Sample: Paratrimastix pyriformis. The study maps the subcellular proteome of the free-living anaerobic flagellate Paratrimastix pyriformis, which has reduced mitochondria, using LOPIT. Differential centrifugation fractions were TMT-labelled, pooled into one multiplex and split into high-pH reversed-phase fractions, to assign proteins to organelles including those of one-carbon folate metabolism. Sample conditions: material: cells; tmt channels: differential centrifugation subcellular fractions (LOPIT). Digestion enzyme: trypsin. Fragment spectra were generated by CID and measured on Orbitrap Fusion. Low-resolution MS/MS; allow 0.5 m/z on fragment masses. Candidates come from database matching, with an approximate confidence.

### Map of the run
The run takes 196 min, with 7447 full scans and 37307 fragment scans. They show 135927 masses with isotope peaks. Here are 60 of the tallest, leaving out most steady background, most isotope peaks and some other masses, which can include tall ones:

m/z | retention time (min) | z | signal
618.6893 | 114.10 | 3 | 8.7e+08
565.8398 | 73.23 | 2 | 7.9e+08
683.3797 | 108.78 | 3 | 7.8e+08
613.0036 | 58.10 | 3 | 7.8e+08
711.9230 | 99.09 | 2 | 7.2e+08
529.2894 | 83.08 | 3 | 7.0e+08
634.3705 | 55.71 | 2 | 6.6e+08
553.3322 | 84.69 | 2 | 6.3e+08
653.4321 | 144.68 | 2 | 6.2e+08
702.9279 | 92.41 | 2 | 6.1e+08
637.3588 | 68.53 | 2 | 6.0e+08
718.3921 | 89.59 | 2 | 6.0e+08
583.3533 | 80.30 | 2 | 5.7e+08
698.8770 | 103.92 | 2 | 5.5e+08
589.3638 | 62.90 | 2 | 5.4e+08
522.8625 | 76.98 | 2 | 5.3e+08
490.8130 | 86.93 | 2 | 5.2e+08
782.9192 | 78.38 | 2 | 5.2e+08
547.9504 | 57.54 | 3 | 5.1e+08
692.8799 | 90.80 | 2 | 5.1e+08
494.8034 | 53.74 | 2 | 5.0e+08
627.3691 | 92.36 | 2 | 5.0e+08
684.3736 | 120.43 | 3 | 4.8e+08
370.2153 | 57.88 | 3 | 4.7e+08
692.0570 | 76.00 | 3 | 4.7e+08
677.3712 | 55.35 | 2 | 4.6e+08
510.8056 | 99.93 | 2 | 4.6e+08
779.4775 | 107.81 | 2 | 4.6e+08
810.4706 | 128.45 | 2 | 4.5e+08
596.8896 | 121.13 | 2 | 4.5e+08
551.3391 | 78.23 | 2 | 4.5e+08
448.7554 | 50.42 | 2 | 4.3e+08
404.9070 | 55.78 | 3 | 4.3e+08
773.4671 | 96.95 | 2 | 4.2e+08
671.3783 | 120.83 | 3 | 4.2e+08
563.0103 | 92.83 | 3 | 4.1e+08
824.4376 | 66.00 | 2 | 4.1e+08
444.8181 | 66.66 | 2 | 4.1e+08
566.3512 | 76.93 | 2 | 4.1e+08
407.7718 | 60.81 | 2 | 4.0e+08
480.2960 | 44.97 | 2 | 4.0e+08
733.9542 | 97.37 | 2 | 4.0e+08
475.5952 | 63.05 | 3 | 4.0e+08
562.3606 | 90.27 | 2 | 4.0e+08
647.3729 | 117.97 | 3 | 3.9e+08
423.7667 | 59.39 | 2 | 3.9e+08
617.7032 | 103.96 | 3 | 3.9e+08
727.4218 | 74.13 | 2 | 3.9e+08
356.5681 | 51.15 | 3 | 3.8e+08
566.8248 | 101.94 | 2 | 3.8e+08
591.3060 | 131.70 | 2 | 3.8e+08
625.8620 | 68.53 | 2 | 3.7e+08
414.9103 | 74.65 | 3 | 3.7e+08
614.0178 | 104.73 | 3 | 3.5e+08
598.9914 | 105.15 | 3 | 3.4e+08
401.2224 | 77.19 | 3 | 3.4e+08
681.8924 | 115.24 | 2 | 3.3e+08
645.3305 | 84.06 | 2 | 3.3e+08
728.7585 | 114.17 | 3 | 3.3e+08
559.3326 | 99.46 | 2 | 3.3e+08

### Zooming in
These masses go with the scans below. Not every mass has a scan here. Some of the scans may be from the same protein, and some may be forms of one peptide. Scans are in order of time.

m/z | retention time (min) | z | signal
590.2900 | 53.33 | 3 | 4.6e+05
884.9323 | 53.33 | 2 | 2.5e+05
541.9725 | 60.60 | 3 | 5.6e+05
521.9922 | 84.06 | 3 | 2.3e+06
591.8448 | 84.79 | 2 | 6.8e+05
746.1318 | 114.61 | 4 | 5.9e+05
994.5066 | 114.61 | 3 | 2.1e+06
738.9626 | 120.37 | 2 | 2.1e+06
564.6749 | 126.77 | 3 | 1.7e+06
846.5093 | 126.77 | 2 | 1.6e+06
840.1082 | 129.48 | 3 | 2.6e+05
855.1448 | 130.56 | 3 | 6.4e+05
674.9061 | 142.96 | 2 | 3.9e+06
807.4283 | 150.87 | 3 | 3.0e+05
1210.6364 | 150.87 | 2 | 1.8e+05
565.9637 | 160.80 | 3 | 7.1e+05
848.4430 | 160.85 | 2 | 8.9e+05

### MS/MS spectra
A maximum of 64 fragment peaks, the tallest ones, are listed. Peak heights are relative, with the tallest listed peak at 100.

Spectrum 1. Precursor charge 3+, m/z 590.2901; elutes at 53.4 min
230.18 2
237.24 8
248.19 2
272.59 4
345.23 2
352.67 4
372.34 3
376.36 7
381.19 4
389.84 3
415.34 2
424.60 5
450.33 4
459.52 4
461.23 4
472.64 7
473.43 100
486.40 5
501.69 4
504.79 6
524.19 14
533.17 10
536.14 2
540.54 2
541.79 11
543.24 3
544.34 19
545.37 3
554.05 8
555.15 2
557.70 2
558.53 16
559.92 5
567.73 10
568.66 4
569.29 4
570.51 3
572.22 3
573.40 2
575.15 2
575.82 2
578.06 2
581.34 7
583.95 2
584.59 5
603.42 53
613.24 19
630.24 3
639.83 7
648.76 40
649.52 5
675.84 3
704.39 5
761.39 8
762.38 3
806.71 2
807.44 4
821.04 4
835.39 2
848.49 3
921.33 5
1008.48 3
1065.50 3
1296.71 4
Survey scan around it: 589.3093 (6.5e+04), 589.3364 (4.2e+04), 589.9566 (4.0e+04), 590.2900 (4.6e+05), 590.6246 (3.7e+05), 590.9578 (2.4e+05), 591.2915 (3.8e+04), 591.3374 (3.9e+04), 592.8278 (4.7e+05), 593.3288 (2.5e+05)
Explained peaks:
y1 376.36
y2 473.43
y2²⁺ 237.24
y3 544.34
y4 704.39
y6 848.49
b2 415.34
b3 486.40
b4 543.24
b5 630.24
b7 921.33
b7²⁺ 461.23
b9 1065.50
b9²⁺ 533.17
b11 1296.71
b11²⁺ 648.76
b9-H2O²⁺ 524.19
b10²⁺ or b5-NH3 613.24
y5 or b6 761.39
y3 13C 545.37
Shortlist: {"(+229.16)-GQAGSMC(+57.02)SGC(+57.02)APK(+229.16)": "high"}
From: Membrane protein (PAPYR_2496, A0ABQ8UPE7)

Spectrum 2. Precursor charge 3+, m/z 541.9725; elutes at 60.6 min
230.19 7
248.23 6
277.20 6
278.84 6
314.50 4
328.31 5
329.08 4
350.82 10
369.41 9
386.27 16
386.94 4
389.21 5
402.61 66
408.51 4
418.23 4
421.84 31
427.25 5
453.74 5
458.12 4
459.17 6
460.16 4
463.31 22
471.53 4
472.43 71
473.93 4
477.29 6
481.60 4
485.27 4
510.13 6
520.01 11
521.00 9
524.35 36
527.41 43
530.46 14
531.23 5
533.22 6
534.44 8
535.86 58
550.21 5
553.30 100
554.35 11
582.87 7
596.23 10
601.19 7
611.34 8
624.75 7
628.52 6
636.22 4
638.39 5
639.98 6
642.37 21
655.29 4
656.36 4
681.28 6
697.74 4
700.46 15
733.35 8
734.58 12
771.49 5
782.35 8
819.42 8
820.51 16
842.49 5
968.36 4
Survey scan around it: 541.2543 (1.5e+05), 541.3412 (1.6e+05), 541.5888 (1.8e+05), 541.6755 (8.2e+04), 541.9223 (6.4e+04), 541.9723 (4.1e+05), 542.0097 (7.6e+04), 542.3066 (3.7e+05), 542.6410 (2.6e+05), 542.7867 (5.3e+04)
Explained peaks:
y3 369.41
y5 553.30
y6 681.28
y7 782.35
y8²⁺ 427.25
b6 700.46
b6²⁺ 350.82
b7 771.49
b7²⁺ 386.27
b8 842.49
b8²⁺ 421.84
b9²⁺ 472.43
b10-H2O²⁺ 527.41
y5 13C 554.35
Shortlist: {"(+229.16)-ATAAGVAATQPSPPR": "high"}
From: Autophagy-related protein 18 (PAPYR_7472, A0ABQ8UK71)

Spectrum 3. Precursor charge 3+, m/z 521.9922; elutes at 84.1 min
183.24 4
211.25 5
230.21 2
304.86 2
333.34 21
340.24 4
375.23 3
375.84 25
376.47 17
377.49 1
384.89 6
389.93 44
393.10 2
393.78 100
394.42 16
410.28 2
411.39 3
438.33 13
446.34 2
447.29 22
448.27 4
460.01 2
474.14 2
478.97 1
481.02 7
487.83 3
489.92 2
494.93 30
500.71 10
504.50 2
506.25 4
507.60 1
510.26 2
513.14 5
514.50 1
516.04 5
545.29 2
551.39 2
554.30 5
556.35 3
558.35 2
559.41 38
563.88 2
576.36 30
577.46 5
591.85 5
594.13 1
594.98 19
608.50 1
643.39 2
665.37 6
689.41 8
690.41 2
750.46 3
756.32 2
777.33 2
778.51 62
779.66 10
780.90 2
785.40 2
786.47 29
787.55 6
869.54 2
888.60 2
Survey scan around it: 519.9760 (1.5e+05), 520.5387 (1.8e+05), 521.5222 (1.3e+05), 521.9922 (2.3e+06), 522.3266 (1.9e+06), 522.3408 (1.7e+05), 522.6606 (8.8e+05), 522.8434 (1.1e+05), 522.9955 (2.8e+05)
Explained peaks:
y2 447.29
y3 576.36
y4 689.41
y5 786.47
y5²⁺ 393.78
b3 551.39
b5 665.37
b5²⁺ 333.34
b6 778.51
b6²⁺ 389.93
b8²⁺ 494.93
b9²⁺ 559.41
b10²⁺ 594.98
y3-H2O 558.35
b2 or b7²⁺ 438.33
y2 13C 448.27
y3 13C 577.46
y4 13C 690.41
b6 13C 779.66
y5 13C 787.55
Shortlist: {"(+229.16)-AHLGGLPLEAK(+229.16)": "high"}
From: Uncharacterized protein (PAPYR_4739, A0ABQ8ULA1)

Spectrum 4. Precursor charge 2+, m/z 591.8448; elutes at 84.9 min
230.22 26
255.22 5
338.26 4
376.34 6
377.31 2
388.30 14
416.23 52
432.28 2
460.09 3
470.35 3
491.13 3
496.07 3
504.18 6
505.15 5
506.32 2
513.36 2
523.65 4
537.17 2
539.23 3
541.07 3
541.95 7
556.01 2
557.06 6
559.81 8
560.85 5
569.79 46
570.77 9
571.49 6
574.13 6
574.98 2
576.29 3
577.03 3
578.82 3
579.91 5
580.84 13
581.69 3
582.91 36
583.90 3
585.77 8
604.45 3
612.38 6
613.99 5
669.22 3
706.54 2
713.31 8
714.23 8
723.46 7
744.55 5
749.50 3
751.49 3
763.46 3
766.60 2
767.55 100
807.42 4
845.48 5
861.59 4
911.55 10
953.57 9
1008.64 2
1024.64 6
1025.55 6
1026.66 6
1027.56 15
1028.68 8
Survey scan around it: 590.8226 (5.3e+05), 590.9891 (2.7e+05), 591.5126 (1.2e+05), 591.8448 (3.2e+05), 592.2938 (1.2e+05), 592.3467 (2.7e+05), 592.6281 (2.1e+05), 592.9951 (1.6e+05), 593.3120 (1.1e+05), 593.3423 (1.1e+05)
Explained peaks:
y4 470.35
y7 767.55
b1 416.23
b2 513.36
b3 612.38
b4 713.31
b6 911.55
b7 1008.64
y2-NH3 255.22
y7-H2O 749.50
a1 388.30
prec-H2O²⁺ 582.91
Shortlist: {"(+229.16)-WPVTPTPR": "medium"}
From: Guanine exchange factor for Rac 30 (PAPYR_4420, A0ABQ8UKC1), if the peptide is right

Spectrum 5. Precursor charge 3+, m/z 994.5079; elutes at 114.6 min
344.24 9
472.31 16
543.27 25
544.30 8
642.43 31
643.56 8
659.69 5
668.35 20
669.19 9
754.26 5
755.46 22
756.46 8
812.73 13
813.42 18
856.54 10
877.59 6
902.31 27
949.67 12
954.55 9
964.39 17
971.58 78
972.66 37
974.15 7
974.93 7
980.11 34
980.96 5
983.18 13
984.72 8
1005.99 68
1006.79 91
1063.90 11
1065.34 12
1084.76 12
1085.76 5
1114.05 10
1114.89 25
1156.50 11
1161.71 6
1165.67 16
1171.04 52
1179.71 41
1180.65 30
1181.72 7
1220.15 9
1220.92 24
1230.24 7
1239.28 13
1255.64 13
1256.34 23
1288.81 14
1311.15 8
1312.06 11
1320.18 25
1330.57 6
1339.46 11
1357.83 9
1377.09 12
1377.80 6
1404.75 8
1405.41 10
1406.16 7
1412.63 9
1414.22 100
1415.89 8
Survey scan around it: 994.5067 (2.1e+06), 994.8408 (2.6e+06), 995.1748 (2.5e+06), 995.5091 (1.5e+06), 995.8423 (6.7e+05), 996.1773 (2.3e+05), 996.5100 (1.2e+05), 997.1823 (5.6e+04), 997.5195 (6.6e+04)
Explained peaks:
y11 1179.71
y12²⁺ 668.35
y15²⁺ 877.59
y17²⁺ 949.67
y18²⁺ 1005.99
y19²⁺ 1063.90
y20²⁺ 1114.05
y21²⁺ 1171.04
y22²⁺ 1220.15
y23²⁺ 1255.64
b1 344.24
b2 472.31
b3 543.27
b4 642.43
b5 755.46
b6 856.54
b7 971.58
b8 1084.76
b11 1357.83
b14²⁺ 902.31
b18²⁺ 1065.34
b19²⁺ 1114.89
b7-NH3 954.55
b3 13C 544.30
b4 13C 643.56
b5 13C 756.46
b7 13C 972.66
b8 13C 1085.76
y11 13C 1180.65
Shortlist: {"(+229.16)-NQAVLTDLGSEC(+57.02)ERPASAVTFVTMR": "high"}
From: Uncharacterized protein (PAPYR_4739, A0ABQ8ULA1)

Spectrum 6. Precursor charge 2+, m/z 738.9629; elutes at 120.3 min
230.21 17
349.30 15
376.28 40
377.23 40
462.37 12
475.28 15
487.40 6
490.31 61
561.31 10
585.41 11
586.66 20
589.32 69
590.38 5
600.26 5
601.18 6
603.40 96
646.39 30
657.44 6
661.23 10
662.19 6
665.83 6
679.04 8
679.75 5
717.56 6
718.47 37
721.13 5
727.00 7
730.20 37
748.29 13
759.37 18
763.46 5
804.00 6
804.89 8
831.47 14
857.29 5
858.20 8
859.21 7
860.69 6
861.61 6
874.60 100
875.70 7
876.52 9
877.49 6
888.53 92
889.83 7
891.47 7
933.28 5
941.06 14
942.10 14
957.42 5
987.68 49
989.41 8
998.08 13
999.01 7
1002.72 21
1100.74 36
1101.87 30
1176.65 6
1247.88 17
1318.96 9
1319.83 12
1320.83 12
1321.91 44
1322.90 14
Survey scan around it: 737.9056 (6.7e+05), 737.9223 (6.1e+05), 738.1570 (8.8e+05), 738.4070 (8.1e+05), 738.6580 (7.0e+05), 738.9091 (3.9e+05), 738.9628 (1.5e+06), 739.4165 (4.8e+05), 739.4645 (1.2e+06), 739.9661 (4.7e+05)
Explained peaks:
y1 376.28
y2 475.28
y3 603.40
y4 718.47
y5 831.47
y6 888.53
y7 987.68
y8 1100.74
b1 377.23
b2 490.31
b3 589.32
b4 646.39
b5 759.37
b6 874.60
b7 1002.72
y3-H2O 585.41
a1 349.30
a2 462.37
a3 561.31
prec-H2O²⁺ 730.20
b3 13C 590.38
b6 13C 875.70
y8 13C 1101.87
Shortlist: {"(+229.16)-FLVGIDQVK(+229.16)": "high"}
From: DNA-directed RNA polymerase III subunit RPC3 (PAPYR_3445, A0ABQ8URR7)

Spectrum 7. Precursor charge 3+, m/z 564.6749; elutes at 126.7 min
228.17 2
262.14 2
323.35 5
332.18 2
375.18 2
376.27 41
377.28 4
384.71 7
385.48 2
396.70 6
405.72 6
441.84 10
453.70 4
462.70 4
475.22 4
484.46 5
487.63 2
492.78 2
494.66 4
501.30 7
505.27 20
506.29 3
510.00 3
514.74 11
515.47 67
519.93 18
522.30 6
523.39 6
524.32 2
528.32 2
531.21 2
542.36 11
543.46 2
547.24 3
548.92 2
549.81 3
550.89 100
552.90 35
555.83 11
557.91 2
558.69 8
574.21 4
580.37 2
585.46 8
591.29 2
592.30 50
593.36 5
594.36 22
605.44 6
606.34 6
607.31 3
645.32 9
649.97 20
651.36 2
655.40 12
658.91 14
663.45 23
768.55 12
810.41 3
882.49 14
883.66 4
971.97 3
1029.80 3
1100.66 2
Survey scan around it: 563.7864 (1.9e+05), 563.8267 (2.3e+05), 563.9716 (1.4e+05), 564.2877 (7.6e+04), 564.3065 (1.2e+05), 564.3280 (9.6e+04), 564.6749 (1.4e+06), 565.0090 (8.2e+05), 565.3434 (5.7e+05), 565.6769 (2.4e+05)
Explained peaks:
y1 376.27
y2 505.27
y3 592.30
y4 663.45
y4²⁺ 332.18
y5 810.41
y5²⁺ 405.72
y6²⁺ 462.70
b3 542.36
b4 655.40
b5 768.55
b5²⁺ 384.71
b6 882.49
b6²⁺ 441.84
b7²⁺ 515.47
b8 1100.66
b8²⁺ 550.89
b9²⁺ 594.36
y4-H2O 645.32
y5-H2O²⁺ 396.70
y6-H2O²⁺ 453.70
b9-H2O²⁺ 585.46
b10-H2O²⁺ 649.97
b10²⁺ or y10-H2O²⁺ 658.91
prec-H2O³⁺ 558.69
y1 13C 377.28
b3 13C 543.46
y3 13C 593.36
b6 13C 883.66
Shortlist: {"(+229.16)-QLALLNFASEK(+229.16)": "high"}
From: DNA-directed RNA polymerase III subunit RPC3 (PAPYR_3445, A0ABQ8URR7)

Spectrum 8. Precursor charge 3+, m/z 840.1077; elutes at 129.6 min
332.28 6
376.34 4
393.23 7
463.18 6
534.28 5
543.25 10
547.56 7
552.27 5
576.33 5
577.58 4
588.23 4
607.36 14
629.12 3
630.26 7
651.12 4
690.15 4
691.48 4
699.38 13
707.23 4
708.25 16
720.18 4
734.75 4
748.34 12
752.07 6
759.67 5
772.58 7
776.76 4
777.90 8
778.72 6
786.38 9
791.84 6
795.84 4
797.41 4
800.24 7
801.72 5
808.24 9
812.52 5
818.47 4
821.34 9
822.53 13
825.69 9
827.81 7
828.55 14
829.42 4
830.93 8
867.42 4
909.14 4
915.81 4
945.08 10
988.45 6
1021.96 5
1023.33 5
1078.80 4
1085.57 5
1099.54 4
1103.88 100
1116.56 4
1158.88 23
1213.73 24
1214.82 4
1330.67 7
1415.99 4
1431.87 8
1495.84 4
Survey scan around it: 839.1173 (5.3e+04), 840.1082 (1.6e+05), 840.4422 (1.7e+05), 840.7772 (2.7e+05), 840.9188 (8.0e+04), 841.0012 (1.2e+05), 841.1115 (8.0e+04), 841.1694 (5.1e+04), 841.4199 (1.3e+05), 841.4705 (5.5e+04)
Explained peaks:
y7 630.26
b9 1103.88
b13 1495.84
b13²⁺ 748.34
b15²⁺ 825.69
b18²⁺ 945.08
b23²⁺ 1158.88
y16-H2O²⁺ 699.38
b9-H2O 1085.57
Shortlist: {"(+229.16)-GAVMLVDTSPPPTPGPAAPASATPS": "fairly high"}
From: Autophagy-related protein 18 (PAPYR_7472, A0ABQ8UK71)

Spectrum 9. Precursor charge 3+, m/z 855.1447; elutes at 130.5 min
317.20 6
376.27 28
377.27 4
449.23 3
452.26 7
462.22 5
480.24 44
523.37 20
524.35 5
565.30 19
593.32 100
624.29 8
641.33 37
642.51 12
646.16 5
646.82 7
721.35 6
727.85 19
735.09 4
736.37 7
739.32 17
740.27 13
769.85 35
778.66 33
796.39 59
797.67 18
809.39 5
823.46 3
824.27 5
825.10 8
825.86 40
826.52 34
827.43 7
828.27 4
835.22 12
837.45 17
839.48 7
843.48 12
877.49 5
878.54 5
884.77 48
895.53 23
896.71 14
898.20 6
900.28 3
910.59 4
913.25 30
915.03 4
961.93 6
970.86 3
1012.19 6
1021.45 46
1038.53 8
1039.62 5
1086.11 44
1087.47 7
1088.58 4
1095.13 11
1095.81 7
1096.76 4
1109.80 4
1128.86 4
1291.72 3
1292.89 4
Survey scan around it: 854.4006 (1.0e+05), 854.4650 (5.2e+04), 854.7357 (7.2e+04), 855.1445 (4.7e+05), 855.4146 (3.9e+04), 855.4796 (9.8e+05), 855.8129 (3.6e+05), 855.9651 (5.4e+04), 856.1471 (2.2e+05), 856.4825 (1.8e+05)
Explained peaks: nothing assigned
Shortlist: not identified

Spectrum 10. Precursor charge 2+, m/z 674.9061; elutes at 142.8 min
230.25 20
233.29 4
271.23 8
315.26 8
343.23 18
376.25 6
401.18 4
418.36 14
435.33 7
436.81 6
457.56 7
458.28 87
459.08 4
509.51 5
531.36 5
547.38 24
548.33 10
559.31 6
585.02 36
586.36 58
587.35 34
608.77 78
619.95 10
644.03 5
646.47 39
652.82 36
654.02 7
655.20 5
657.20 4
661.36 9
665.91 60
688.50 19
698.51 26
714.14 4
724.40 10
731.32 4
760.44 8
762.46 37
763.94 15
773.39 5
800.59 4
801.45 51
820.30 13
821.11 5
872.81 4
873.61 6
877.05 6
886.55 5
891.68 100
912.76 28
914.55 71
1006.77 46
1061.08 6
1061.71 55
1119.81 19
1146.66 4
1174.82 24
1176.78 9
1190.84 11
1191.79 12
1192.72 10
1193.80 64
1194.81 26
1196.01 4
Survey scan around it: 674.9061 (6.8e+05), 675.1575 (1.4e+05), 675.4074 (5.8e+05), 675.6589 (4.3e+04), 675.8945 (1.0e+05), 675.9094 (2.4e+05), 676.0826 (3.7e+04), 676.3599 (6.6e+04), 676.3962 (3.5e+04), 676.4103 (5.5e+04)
Explained peaks:
y3 435.33
y4 548.33
y5 661.36
y6 762.46
y7 891.68
y8 1006.77
b1 343.23
b2 458.28
b4 688.50
b5 801.45
b6 914.55
b7 1061.71
b8 1174.82
y2-NH3 271.23
y3-NH3 418.36
y4-NH3 531.36
y7-H2O 873.61
a1 315.26
a3 559.31
a5 773.39
a6 886.55
a8 1146.66
prec-H2O²⁺ 665.91
b2 13C 459.08
Shortlist: {"(+229.16)-LDETLLFLR": "high"}
From: DNA-directed RNA polymerase III subunit RPC3 (PAPYR_3445, A0ABQ8URR7)

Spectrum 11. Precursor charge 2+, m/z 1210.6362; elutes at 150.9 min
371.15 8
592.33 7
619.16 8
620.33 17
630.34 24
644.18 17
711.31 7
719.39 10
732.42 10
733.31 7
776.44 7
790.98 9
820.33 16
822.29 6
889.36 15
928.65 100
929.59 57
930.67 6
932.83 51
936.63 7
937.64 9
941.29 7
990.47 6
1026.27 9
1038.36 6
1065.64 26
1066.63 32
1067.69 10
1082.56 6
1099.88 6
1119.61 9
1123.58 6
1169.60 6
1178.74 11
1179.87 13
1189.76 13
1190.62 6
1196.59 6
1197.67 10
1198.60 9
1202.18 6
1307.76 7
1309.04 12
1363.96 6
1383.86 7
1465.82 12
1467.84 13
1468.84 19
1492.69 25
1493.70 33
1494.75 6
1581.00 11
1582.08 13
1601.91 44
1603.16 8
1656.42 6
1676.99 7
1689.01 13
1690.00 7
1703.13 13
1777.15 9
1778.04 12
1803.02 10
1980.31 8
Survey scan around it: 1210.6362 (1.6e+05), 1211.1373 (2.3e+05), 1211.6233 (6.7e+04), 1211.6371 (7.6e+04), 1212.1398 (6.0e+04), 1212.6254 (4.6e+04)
Explained peaks:
y5 619.16
y6 732.42
y8 928.65
y9 1065.64
y10 1178.74
y11 1307.76
y12 1467.84
y13 1581.00
y13²⁺ 790.98
y15 1777.15
y15²⁺ 889.36
y16²⁺ 932.83
b7 644.18
b14 1492.69
b16 1689.01
b21²⁺ 1123.58
b9-H2O 822.29
y8 13C 929.59
y13 13C 1582.08
b16 13C 1690.00
y15 13C 1778.04
Shortlist: {"(+42.01)-SGAIADSPVLC(+57.02)ELHPVIFTPVR": "high"}
From: Uncharacterized protein (PAPYR_9619, A0ABQ8U816)

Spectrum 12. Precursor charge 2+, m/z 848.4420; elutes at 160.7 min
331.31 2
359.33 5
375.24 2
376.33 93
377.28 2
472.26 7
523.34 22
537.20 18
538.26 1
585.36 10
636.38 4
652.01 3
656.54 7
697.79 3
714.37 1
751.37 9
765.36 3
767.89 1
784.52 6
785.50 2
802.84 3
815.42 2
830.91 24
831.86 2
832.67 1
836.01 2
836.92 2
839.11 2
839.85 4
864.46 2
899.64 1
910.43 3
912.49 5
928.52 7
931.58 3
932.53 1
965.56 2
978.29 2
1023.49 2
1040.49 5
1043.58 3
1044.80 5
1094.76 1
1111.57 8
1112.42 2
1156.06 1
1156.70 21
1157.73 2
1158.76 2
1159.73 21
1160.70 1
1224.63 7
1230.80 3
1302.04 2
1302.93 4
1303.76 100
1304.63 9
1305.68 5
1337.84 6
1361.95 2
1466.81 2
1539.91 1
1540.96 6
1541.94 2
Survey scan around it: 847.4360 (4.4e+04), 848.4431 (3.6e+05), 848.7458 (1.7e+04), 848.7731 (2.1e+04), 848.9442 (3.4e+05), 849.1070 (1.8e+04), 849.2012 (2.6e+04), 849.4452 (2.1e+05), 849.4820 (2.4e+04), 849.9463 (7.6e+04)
Explained peaks:
y4 537.20
y6 765.36
y7 912.49
y8 1040.49
y9 1111.57
y10 1224.63
y11 1337.84
b1 359.33
b2 472.26
b3 585.36
b4 656.54
b5 784.52
b6 931.58
b7 1044.80
b8 1159.73
b9 1230.80
y4 13C 538.26
b5 13C 785.50
b6 13C 932.53
y9 13C 1112.42
b8 13C 1160.70
Shortlist: {"(+229.16)-ELLAQFLDAMC(+57.02)R": "high"}
From: DNA-directed RNA polymerase III subunit RPC3 (PAPYR_3445, A0ABQ8URR7)

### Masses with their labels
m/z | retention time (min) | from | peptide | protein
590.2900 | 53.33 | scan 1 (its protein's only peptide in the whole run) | (+229.16)-GQAGSMC(+57.02)SGC(+57.02)APK(+229.16) | Membrane protein (A0ABQ8UPE7) (rests on one peptide)
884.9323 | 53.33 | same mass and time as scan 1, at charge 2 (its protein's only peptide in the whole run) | (+229.16)-GQAGSMC(+57.02)SGC(+57.02)APK(+229.16) | Membrane protein (A0ABQ8UPE7) (rests on one peptide)
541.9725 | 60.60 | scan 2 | (+229.16)-ATAAGVAATQPSPPR | Autophagy-related protein 18 (A0ABQ8UK71)
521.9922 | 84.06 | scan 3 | (+229.16)-AHLGGLPLEAK(+229.16) | Uncharacterized protein (A0ABQ8ULA1)
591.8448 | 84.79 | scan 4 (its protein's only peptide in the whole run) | (+229.16)-WPVTPTPR (uncertain) | Guanine exchange factor for Rac 30 (A0ABQ8UKC1), if the peptide is right (rests on one peptide)
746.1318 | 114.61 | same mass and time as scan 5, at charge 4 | (+229.16)-NQAVLTDLGSEC(+57.02)ERPASAVTFVTMR | Uncharacterized protein (A0ABQ8ULA1)
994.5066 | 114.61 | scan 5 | (+229.16)-NQAVLTDLGSEC(+57.02)ERPASAVTFVTMR | Uncharacterized protein (A0ABQ8ULA1)
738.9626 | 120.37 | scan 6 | (+229.16)-FLVGIDQVK(+229.16) | DNA-directed RNA polymerase III subunit RPC3 (A0ABQ8URR7)
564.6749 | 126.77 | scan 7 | (+229.16)-QLALLNFASEK(+229.16) | DNA-directed RNA polymerase III subunit RPC3 (A0ABQ8URR7)
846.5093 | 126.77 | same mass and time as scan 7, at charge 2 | (+229.16)-QLALLNFASEK(+229.16) | DNA-directed RNA polymerase III subunit RPC3 (A0ABQ8URR7)
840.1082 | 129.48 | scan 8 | (+229.16)-GAVMLVDTSPPPTPGPAAPASATPS | Autophagy-related protein 18 (A0ABQ8UK71)
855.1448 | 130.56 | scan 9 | unknown | -
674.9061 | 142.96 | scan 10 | (+229.16)-LDETLLFLR | DNA-directed RNA polymerase III subunit RPC3 (A0ABQ8URR7)
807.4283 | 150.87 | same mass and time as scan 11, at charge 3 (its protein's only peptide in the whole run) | (+42.01)-SGAIADSPVLC(+57.02)ELHPVIFTPVR | Uncharacterized protein (A0ABQ8U816) (rests on one peptide)
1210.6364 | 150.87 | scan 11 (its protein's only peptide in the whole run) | (+42.01)-SGAIADSPVLC(+57.02)ELHPVIFTPVR | Uncharacterized protein (A0ABQ8U816) (rests on one peptide)
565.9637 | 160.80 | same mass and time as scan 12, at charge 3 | (+229.16)-ELLAQFLDAMC(+57.02)R | DNA-directed RNA polymerase III subunit RPC3 (A0ABQ8URR7)
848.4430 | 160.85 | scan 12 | (+229.16)-ELLAQFLDAMC(+57.02)R | DNA-directed RNA polymerase III subunit RPC3 (A0ABQ8URR7)

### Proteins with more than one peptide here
- Scans 2 and 8: 2 peptides of Autophagy-related protein 18 (PAPYR_7472, A0ABQ8UK71). These scans cover residues 175-214 of its 377 residues.
- Scans 3 and 5: 2 peptides of Uncharacterized protein (PAPYR_4739, A0ABQ8ULA1). These scans cover residues 155-190 of its 660 residues.
- Scans 6, 7, 10 and 12: 4 peptides of DNA-directed RNA polymerase III subunit RPC3 (PAPYR_3445, A0ABQ8URR7). These scans cover residues 163-171, 322-332, 380-391 and 555-563 of its 565 residues.